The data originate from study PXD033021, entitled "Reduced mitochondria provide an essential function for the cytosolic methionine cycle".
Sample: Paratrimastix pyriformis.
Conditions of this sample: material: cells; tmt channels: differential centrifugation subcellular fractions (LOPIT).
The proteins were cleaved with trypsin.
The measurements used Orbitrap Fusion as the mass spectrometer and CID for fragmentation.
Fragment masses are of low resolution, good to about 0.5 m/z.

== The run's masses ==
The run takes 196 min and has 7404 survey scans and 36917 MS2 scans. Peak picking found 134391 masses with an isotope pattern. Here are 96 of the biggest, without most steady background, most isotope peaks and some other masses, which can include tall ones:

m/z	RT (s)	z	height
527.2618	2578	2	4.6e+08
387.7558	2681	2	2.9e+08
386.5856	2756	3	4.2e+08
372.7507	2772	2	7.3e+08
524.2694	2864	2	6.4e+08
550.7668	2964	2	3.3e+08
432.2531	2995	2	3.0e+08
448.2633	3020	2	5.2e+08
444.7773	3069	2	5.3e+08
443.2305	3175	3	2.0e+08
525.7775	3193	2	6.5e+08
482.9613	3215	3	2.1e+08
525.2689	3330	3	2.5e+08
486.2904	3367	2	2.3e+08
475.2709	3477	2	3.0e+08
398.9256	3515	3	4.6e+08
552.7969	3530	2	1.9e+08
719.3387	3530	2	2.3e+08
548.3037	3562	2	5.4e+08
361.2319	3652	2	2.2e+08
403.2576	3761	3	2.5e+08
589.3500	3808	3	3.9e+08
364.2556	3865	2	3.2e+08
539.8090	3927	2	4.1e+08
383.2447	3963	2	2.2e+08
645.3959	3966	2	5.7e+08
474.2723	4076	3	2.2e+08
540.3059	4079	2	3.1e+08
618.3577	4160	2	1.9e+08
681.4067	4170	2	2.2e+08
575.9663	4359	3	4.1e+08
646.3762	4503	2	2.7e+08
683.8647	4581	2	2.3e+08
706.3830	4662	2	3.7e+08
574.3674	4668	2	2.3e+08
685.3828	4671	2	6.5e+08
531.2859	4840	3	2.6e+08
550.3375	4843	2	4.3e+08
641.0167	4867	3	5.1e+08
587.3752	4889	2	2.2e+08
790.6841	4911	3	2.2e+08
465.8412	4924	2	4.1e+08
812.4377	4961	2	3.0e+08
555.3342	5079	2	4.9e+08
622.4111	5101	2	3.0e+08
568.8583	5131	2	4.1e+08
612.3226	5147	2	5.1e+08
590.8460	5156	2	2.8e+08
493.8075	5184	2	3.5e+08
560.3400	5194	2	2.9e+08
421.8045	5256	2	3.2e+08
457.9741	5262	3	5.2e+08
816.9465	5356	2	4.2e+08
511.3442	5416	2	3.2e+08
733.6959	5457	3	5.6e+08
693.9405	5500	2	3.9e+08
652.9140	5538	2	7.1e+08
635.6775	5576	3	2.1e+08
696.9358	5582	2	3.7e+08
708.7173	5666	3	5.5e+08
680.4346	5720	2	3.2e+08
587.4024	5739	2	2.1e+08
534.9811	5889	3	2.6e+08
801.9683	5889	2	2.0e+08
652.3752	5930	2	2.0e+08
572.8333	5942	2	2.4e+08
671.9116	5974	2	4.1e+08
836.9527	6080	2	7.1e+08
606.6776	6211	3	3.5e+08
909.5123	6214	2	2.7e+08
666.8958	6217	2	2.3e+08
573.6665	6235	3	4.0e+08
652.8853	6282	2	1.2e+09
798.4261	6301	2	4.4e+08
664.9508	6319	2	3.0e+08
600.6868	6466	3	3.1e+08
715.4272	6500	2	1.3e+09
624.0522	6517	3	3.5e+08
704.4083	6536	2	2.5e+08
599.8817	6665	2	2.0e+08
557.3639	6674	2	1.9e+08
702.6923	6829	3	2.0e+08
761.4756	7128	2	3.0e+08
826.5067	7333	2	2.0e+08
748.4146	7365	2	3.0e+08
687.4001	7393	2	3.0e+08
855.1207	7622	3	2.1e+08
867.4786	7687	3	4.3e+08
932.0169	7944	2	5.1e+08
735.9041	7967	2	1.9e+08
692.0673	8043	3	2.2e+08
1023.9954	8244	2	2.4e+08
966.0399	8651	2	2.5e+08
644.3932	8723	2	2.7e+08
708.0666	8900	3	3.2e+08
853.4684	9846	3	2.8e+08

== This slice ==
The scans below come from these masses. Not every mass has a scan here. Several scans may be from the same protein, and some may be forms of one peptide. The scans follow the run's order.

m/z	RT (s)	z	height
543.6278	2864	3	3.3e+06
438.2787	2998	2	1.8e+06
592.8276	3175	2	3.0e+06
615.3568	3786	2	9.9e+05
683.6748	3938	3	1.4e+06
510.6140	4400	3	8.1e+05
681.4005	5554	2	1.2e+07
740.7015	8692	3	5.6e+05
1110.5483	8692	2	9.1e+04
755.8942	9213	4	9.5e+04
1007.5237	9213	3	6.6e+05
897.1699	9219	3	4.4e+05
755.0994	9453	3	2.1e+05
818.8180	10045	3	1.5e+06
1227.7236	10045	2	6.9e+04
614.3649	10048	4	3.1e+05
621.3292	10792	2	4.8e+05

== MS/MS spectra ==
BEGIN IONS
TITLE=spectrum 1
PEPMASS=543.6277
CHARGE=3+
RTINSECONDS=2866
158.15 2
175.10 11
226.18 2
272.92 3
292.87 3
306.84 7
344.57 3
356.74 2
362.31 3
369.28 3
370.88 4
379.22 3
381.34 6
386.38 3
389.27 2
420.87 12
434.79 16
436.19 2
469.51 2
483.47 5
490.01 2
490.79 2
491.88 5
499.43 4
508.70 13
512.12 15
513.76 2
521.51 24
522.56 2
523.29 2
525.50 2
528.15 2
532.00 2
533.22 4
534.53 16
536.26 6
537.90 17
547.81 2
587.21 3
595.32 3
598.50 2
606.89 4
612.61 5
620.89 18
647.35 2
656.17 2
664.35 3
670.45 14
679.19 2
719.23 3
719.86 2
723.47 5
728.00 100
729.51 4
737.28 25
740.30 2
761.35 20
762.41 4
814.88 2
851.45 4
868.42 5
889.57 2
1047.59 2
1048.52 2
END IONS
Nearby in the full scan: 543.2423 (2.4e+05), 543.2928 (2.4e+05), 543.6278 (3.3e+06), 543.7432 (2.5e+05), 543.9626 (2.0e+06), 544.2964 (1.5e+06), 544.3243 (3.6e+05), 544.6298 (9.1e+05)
Sequence: (tmt)-RPEQQPQFVDR
Certainty: secure, 99%
Also possible: none found
Fragment assignments:
| m/z | ion |
|---|---|
| 175.10 | y1 |
| 536.26 | y4 |
| 664.35 | y5 |
| 761.35 | y6 |
| 381.34 | y6²⁺ |
| 386.38 | b1 |
| 306.84 | b3²⁺ |
| 370.88 | b4²⁺ |
| 868.42 | b5 |
| 434.79 | b5²⁺ |
| 620.89 | b8²⁺ |
| 670.45 | b9²⁺ |
| 728.00 | b10²⁺ |
| 595.32 | b3-NH3 |
| 723.47 | b4-NH3 |
| 851.45 | b5-NH3 |
| 537.90 | precursor-H2O³⁺ |
| 762.41 | y6+i |

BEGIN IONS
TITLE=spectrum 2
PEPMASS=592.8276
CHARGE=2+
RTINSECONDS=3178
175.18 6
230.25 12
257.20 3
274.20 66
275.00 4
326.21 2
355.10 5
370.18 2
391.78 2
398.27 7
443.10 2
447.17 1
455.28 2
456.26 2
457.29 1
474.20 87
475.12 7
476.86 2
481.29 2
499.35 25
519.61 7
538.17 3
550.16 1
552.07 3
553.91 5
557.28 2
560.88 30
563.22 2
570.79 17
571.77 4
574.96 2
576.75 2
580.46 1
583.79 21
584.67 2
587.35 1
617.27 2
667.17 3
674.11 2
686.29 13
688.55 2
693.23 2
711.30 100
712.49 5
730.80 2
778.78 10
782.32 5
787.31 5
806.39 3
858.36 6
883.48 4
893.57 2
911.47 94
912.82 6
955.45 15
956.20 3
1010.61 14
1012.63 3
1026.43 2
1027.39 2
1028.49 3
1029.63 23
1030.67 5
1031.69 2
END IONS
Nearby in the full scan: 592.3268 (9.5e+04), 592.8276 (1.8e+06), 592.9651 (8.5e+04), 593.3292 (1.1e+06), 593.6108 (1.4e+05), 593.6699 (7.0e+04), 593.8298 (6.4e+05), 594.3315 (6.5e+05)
Sequence: (tmt)-PATPDAEVR
Certainty: secure, 99%
Also possible: none found
Fragment assignments:
| m/z | ion |
|---|---|
| 175.18 | y1 |
| 274.20 | y2 |
| 474.20 | y4 |
| 686.29 | y6 |
| 787.31 | y7 |
| 858.36 | y8 |
| 398.27 | b2 |
| 499.35 | b3 |
| 711.30 | b5 |
| 782.32 | b6 |
| 911.47 | b7 |
| 1010.61 | b8 |
| 257.20 | y2-NH3 |
| 456.26 | y4-H2O |
| 481.29 | b3-H2O |
| 693.23 | b5-H2O |
| 370.18 | a2 |
| 883.48 | a7 |
| 583.79 | precursor-H2O²⁺ |
| 475.12 | y4+i |
| 712.49 | b5+i |

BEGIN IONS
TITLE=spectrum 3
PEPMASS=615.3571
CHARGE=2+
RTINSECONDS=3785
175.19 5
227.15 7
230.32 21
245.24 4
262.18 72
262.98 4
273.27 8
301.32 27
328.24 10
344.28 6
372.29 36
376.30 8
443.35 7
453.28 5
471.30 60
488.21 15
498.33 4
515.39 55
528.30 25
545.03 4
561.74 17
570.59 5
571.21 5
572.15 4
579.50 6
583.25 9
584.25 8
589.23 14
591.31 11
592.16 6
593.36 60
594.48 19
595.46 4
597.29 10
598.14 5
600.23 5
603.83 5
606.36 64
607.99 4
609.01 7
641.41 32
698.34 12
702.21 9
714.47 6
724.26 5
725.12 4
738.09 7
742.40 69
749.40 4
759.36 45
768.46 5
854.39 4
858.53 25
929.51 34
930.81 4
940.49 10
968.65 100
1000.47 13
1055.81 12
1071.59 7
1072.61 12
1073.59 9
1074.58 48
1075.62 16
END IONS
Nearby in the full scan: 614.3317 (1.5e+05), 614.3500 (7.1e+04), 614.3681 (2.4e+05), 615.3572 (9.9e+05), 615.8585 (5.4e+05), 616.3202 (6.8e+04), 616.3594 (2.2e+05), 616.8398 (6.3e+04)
Sequence: (tmt)-AAVGLTPESR
Certainty: secure, 99%
Also possible: none found
Fragment assignments:
| m/z | ion |
|---|---|
| 175.19 | y1 |
| 262.18 | y2 |
| 488.21 | y4 |
| 589.23 | y5 |
| 759.36 | y7 |
| 858.53 | y8 |
| 929.51 | y9 |
| 301.32 | b1 |
| 372.29 | b2 |
| 471.30 | b3 |
| 528.30 | b4 |
| 641.41 | b5 |
| 742.40 | b6 |
| 968.65 | b8 |
| 571.21 | y5-H2O |
| 453.28 | b3-H2O |
| 273.27 | a1 |
| 344.28 | a2 |
| 443.35 | a3 |
| 714.47 | a6 |
| 606.36 | precursor-H2O²⁺ |

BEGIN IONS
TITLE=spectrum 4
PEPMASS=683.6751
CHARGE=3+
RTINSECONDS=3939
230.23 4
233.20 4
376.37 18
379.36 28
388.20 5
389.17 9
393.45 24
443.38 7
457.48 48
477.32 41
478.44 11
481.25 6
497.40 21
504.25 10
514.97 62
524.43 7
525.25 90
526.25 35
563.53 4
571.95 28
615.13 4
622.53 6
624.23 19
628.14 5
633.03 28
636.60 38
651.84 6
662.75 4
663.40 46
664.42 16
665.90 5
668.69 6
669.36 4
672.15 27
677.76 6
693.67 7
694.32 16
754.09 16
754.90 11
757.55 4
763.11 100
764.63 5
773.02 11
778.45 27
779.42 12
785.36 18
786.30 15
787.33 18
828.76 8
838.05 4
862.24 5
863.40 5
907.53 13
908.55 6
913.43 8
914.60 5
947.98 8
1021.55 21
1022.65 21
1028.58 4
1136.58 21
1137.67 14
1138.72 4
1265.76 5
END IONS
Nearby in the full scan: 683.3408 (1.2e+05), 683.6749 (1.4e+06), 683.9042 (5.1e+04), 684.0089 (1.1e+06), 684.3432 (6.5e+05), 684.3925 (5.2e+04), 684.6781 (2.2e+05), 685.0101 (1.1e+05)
Sequence: (tmt)-TGHPYQN(deam)NEDWTK(tmt)
Certainty: probable, 90%
Also possible: none found
Fragment assignments:
| m/z | ion |
|---|---|
| 376.37 | y1 |
| 477.32 | y2 |
| 663.40 | y3 |
| 778.45 | y4 |
| 907.53 | y5 |
| 1021.55 | y6 |
| 1136.58 | y7 |
| 633.03 | y8²⁺ |
| 763.11 | y10²⁺ |
| 388.20 | b2 |
| 525.25 | b3 |
| 785.36 | b5 |
| 393.45 | b5²⁺ |
| 913.43 | b6 |
| 457.48 | b6²⁺ |
| 1028.58 | b7 |
| 514.97 | b7²⁺ |
| 571.95 | b8²⁺ |
| 636.60 | b9²⁺ |
| 787.33 | b11²⁺ |
| 754.09 | y10-H2O²⁺ |
| 497.40 | a3 |
| 677.76 | precursor-H2O³⁺ |
| 478.44 | y2+i |
| 526.25 | b3+i |
| 664.42 | y3+i |
| 779.42 | y4+i |
| 908.55 | y5+i |
| 914.60 | b6+i |
| 1137.67 | y7+i |

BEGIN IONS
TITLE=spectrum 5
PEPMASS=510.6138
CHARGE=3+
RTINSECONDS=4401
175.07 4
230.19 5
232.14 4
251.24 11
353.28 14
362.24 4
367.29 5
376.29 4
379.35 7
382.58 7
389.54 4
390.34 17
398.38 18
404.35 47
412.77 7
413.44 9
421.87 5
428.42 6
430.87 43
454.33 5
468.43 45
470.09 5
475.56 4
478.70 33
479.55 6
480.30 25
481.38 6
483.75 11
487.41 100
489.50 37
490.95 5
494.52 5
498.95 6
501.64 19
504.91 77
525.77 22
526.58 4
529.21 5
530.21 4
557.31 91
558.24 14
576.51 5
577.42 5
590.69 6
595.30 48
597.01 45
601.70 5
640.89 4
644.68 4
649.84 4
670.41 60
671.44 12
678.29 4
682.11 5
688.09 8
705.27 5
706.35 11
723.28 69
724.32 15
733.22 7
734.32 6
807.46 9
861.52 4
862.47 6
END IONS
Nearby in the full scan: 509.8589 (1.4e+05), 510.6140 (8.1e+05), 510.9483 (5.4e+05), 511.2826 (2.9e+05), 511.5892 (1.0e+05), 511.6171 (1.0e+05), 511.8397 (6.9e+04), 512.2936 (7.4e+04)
Sequence: (tmt)-VVELHQDTFGR
Certainty: secure, 99%
Also possible: none found
Fragment assignments:
| m/z | ion |
|---|---|
| 175.07 | y1 |
| 232.14 | y2 |
| 480.30 | y4 |
| 595.30 | y5 |
| 723.28 | y6 |
| 430.87 | y7²⁺ |
| 487.41 | y8²⁺ |
| 428.42 | b2 |
| 557.31 | b3 |
| 670.41 | b4 |
| 807.46 | b5 |
| 404.35 | b5²⁺ |
| 468.43 | b6²⁺ |
| 525.77 | b7²⁺ |
| 649.84 | b9²⁺ |
| 678.29 | b10²⁺ |
| 705.27 | y6-H2O |
| 353.28 | y6-H2O²⁺ |
| 504.91 | precursor-H2O³⁺ |
| 481.38 | y4+i |
| 558.24 | b3+i |
| 671.44 | b4+i |
| 724.32 | y6+i |

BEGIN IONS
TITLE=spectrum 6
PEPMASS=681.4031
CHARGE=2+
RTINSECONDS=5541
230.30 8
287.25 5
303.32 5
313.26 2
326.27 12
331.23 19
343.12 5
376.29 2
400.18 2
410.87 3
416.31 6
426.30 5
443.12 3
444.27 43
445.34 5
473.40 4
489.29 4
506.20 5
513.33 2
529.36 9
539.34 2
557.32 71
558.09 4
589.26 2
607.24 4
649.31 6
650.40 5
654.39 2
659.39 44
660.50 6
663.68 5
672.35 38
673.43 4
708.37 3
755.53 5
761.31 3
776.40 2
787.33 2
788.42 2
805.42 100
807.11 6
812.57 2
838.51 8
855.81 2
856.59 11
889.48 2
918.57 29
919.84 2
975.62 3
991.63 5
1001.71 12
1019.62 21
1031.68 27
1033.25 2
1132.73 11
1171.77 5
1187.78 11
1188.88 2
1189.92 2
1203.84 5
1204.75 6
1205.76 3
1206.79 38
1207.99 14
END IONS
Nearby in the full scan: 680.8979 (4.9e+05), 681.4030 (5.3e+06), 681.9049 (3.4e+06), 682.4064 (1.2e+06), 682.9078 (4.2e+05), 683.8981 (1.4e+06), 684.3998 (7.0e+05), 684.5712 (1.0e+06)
Sequence: (tmt)-TLLPTTYPAR
Certainty: secure, 99%
Also possible: none found
Fragment assignments:
| m/z | ion |
|---|---|
| 343.12 | y3 |
| 506.20 | y4 |
| 708.37 | y6 |
| 805.42 | y7 |
| 918.57 | y8 |
| 1031.68 | y9 |
| 331.23 | b1 |
| 444.27 | b2 |
| 557.32 | b3 |
| 654.39 | b4 |
| 755.53 | b5 |
| 856.59 | b6 |
| 1019.62 | b7 |
| 1187.78 | b9 |
| 326.27 | y3-NH3 |
| 489.29 | y4-NH3 |
| 426.30 | b2-H2O |
| 838.51 | b6-H2O |
| 1001.71 | b7-H2O |
| 303.32 | a1 |
| 416.31 | a2 |
| 529.36 | a3 |
| 991.63 | a7 |
| 672.35 | precursor-H2O²⁺ |
| 445.34 | b2+i |
| 1188.88 | b9+i |

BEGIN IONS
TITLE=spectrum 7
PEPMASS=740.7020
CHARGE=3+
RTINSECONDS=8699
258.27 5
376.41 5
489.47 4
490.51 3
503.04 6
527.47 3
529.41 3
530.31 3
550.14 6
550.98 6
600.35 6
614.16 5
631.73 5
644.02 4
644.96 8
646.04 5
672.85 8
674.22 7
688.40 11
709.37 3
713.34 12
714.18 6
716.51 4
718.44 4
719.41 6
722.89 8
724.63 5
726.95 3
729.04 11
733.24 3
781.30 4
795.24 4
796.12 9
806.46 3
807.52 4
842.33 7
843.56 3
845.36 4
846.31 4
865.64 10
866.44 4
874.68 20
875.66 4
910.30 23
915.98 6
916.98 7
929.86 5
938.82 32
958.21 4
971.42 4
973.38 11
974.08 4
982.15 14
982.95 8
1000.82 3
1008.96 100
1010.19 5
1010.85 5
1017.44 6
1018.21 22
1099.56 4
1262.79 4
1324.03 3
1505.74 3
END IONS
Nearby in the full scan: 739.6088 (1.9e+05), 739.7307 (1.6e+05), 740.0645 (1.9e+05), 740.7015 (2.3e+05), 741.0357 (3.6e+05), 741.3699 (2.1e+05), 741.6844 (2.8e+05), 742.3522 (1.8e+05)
Sequence: (tmt)-GIEALEQEYLENEAGSAPA
Certainty: probable, 90%
Also possible: none found
Fragment assignments:
| m/z | ion |
|---|---|
| 258.27 | y3 |
| 845.36 | y9 |
| 529.41 | b3 |
| 600.35 | b4 |
| 713.34 | b5 |
| 842.33 | b6 |
| 1099.56 | b8 |
| 631.73 | b9²⁺ |
| 688.40 | b10²⁺ |
| 874.68 | b13²⁺ |
| 910.30 | b14²⁺ |
| 938.82 | b15²⁺ |
| 982.15 | b16²⁺ |
| 1017.44 | b17²⁺ |
| 865.64 | b13-H2O²⁺ |
| 1008.96 | b17-H2O²⁺ |
| 973.38 | b16-H2O²⁺ or b16-NH3²⁺ |
| 714.18 | b5+i |

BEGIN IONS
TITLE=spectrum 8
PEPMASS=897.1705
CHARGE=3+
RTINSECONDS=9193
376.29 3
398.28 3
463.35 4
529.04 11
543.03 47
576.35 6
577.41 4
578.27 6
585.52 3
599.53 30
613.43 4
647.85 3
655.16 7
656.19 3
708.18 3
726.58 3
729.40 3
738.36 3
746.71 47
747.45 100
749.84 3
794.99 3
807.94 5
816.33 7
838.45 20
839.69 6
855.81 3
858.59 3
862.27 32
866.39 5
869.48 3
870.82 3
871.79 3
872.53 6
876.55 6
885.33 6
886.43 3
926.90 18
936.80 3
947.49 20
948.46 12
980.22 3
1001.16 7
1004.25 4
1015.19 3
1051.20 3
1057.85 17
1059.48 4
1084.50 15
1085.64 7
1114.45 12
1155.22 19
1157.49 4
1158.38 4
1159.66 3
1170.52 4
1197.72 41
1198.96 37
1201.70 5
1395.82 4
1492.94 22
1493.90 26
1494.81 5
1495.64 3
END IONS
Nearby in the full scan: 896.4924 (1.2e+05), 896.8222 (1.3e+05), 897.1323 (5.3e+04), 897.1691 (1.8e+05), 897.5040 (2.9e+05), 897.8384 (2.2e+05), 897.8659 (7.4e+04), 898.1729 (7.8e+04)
Sequence: (tmt)-LGELSFAHIPPTPFDPALALPTR
Certainty: probable, 90%
Also possible: none found
Fragment assignments:
| m/z | ion |
|---|---|
| 838.45 | y8 |
| 1395.82 | y13 |
| 529.04 | b3 |
| 729.40 | b5 |
| 876.55 | b6 |
| 947.49 | b7 |
| 1084.50 | b8 |
| 543.03 | b8²⁺ |
| 647.85 | b10²⁺ |
| 926.90 | b15²⁺ |
| 599.53 | y11²⁺ or b9²⁺ |
| 746.71 | y14²⁺ or b12²⁺ |
| 1197.72 | b9 or y11 |
| 1492.94 | y14 or b12 |
| 948.46 | b7+i |
| 1085.64 | b8+i |

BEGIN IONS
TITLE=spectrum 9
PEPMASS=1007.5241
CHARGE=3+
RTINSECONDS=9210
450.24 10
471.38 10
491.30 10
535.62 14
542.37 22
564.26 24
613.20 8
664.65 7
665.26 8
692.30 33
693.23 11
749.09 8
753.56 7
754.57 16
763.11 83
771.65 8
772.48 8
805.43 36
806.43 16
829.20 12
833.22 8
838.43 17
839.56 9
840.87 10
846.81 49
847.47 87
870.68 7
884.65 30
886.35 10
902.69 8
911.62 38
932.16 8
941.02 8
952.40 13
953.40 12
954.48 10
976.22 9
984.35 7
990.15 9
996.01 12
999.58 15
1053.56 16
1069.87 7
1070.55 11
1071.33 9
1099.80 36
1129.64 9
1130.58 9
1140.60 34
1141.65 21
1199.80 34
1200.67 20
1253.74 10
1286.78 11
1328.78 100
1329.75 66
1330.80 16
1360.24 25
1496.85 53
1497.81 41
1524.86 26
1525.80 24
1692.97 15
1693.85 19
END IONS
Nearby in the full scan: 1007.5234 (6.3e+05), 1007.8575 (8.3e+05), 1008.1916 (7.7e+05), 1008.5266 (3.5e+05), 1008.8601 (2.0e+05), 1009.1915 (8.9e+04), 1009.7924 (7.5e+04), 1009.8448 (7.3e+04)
Sequence: (tmt)-QIAAGTLDAEEPAPSSLSTFLQNFQR
Certainty: secure, 99%
Also possible: none found
Fragment assignments:
| m/z | ion |
|---|---|
| 450.24 | y3 |
| 564.26 | y4 |
| 692.30 | y5 |
| 805.43 | y6 |
| 952.40 | y7 |
| 1053.56 | y8 |
| 1140.60 | y9 |
| 1253.74 | y10 |
| 1524.86 | y13 |
| 763.11 | y13²⁺ |
| 1692.97 | y15 |
| 846.81 | y15²⁺ |
| 911.62 | y16²⁺ |
| 976.22 | y17²⁺ |
| 471.38 | b2 |
| 542.37 | b3 |
| 771.65 | b6 |
| 999.58 | b8 |
| 1070.55 | b9 |
| 1199.80 | b10 |
| 1328.78 | b11 |
| 1496.85 | b13 |
| 749.09 | b13²⁺ |
| 840.87 | b15²⁺ |
| 941.02 | b17²⁺ |
| 902.69 | y16-H2O²⁺ |
| 753.56 | b6-H2O |
| 932.16 | b17-H2O²⁺ |
| 1099.80 | b20-H2O²⁺ |
| 838.43 | y15-NH3²⁺ or y15-H2O²⁺ |
| 884.65 | b16²⁺ or b7 |
| 693.23 | y5+i |
| 806.43 | y6+i |
| 1141.65 | y9+i |
| 1200.67 | b10+i |
| 1329.75 | b11+i |
| 1497.81 | b13+i |
| 1525.80 | y13+i |
| 1693.85 | y15+i |

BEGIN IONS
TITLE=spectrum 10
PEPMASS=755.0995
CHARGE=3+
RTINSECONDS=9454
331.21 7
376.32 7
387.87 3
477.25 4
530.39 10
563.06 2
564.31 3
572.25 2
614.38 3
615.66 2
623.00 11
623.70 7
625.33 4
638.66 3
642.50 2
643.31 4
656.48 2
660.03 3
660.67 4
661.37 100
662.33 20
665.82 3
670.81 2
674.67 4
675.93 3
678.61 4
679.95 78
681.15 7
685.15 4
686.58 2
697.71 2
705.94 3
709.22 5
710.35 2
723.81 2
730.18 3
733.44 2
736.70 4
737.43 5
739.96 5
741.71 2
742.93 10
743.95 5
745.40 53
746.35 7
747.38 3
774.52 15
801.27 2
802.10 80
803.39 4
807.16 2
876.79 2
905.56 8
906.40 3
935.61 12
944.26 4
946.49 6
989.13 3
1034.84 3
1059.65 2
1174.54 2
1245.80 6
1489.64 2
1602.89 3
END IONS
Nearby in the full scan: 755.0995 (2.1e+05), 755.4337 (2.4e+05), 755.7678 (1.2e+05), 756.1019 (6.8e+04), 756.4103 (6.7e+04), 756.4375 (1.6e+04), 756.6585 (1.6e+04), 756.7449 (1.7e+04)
Sequence: (tmt)-LSMLSGQIADIMLPSTK(tmt)
Certainty: secure, 99%
Also possible: none found
Fragment assignments:
| m/z | ion |
|---|---|
| 376.32 | y1 |
| 477.25 | y2 |
| 564.31 | y3 |
| 661.37 | y4 |
| 331.21 | y4²⁺ |
| 774.52 | y5 |
| 387.87 | y5²⁺ |
| 905.56 | y6 |
| 946.49 | b7 |
| 1059.65 | b8 |
| 530.39 | b8²⁺ |
| 1245.80 | b10 |
| 623.00 | b10²⁺ |
| 679.95 | b11²⁺ |
| 745.40 | b12²⁺ |
| 1602.89 | b13 |
| 802.10 | b13²⁺ |
| 742.93 | y12-H2O²⁺ |
| 656.48 | b4-H2O |
| 935.61 | b16-H2O²⁺ |
| 662.33 | y4+i |
| 906.40 | y6+i |

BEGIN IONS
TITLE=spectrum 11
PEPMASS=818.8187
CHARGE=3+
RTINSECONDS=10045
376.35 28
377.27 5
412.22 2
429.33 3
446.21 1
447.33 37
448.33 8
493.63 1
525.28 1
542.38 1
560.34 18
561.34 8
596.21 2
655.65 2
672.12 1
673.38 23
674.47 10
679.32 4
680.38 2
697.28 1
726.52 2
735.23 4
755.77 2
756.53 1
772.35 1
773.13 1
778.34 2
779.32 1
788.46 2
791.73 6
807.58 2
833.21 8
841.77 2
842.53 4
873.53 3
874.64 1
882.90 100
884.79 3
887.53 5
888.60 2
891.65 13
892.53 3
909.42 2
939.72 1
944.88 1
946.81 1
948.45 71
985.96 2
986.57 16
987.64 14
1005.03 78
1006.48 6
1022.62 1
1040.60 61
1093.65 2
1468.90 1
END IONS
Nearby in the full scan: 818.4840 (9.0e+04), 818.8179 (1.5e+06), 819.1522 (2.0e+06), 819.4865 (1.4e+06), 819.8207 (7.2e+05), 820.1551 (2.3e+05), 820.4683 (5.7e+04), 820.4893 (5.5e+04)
Sequence: (tmt)-FAGPDAVVPAQDLATVLLAK(tmt)
Certainty: secure, 99%
Also possible: none found
Fragment assignments:
| m/z | ion |
|---|---|
| 376.35 | y1 |
| 447.33 | y2 |
| 560.34 | y3 |
| 673.38 | y4 |
| 873.53 | y6 |
| 1468.90 | y12 |
| 735.23 | y12²⁺ |
| 377.27 | b1 |
| 887.53 | b7 |
| 986.57 | b8 |
| 791.73 | b14²⁺ |
| 891.65 | b16²⁺ |
| 948.45 | b17²⁺ |
| 1005.03 | b18²⁺ |
| 429.33 | y2-H2O |
| 833.21 | b15-H2O²⁺ |
| 882.90 | b16-H2O²⁺ |
| 561.34 | y3+i |
| 674.47 | y4+i |
| 874.64 | y6+i |
| 888.60 | b7+i |

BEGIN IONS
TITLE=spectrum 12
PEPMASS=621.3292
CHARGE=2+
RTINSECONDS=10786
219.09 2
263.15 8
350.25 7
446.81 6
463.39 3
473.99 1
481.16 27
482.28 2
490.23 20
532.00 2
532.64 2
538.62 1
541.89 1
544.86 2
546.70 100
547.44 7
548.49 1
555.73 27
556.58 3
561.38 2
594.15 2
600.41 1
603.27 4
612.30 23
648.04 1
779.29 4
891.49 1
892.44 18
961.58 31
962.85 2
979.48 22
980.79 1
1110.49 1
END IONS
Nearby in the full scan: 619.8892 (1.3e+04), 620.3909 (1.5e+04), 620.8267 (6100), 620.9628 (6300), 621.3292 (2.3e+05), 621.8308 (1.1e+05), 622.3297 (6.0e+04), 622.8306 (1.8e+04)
Sequence: (tmt)-LMSSMLSML
Certainty: secure, 99%
Also possible: none found
Fragment assignments:
| m/z | ion |
|---|---|
| 263.15 | y2 |
| 350.25 | y3 |
| 463.39 | y4 |
| 779.29 | b5 |
| 892.44 | b6 |
| 979.48 | b7 |
| 961.58 | b7-H2O |
| 612.30 | precursor-H2O²⁺ |

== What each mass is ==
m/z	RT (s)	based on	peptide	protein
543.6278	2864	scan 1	(tmt)-RPEQQPQFVDR	E3 ubiquitin-protein ligase HERC2 (A0ABQ8UH86)
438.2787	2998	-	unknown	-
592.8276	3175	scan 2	(tmt)-PATPDAEVR	E3 ubiquitin-protein ligase HERC2 (A0ABQ8UH86)
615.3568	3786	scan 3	(tmt)-AAVGLTPESR	E3 ubiquitin-protein ligase HERC2 (A0ABQ8UH86)
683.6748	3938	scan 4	(tmt)-TGHPYQN(deam)NEDWTK(tmt)	E3 ubiquitin-protein ligase HERC2 (A0ABQ8UH86)
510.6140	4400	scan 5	(tmt)-VVELHQDTFGR	E3 ubiquitin-protein ligase HERC2 (A0ABQ8UH86)
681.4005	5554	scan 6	(tmt)-TLLPTTYPAR	E3 ubiquitin-protein ligase HERC2 (A0ABQ8UH86)
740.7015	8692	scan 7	(tmt)-GIEALEQEYLENEAGSAPA	E3 ubiquitin-protein ligase HERC2 (A0ABQ8UH86)
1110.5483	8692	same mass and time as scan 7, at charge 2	(tmt)-GIEALEQEYLENEAGSAPA	E3 ubiquitin-protein ligase HERC2 (A0ABQ8UH86)
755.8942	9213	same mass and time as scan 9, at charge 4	(tmt)-QIAAGTLDAEEPAPSSLSTFLQNFQR	E3 ubiquitin-protein ligase HERC2 (A0ABQ8UH86)
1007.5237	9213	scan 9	(tmt)-QIAAGTLDAEEPAPSSLSTFLQNFQR	E3 ubiquitin-protein ligase HERC2 (A0ABQ8UH86)
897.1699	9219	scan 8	(tmt)-LGELSFAHIPPTPFDPALALPTR	E3 ubiquitin-protein ligase HERC2 (A0ABQ8UH86)
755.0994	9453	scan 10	(tmt)-LSMLSGQIADIMLPSTK(tmt)	E3 ubiquitin-protein ligase HERC2 (A0ABQ8UH86)
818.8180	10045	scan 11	(tmt)-FAGPDAVVPAQDLATVLLAK(tmt)	E3 ubiquitin-protein ligase HERC2 (A0ABQ8UH86)
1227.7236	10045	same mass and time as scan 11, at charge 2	(tmt)-FAGPDAVVPAQDLATVLLAK(tmt)	E3 ubiquitin-protein ligase HERC2 (A0ABQ8UH86)
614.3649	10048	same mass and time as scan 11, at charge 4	(tmt)-FAGPDAVVPAQDLATVLLAK(tmt)	E3 ubiquitin-protein ligase HERC2 (A0ABQ8UH86)
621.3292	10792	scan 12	(tmt)-LMSSMLSML	E3 ubiquitin-protein ligase HERC2 (A0ABQ8UH86)

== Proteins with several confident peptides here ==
- Scans 1, 2, 3, 4, 5, 6, 7, 8, 9, 10, 11 and 12: 12 peptides of E3 ubiquitin-protein ligase HERC2 (PAPYR_6903, A0ABQ8UH86). These scans cover residues 148-190, 194-204, 221-229, 257-266, 355-376, 437-462, 502-511, 552-562, 616-634 and 642-654 of its 4214 residues.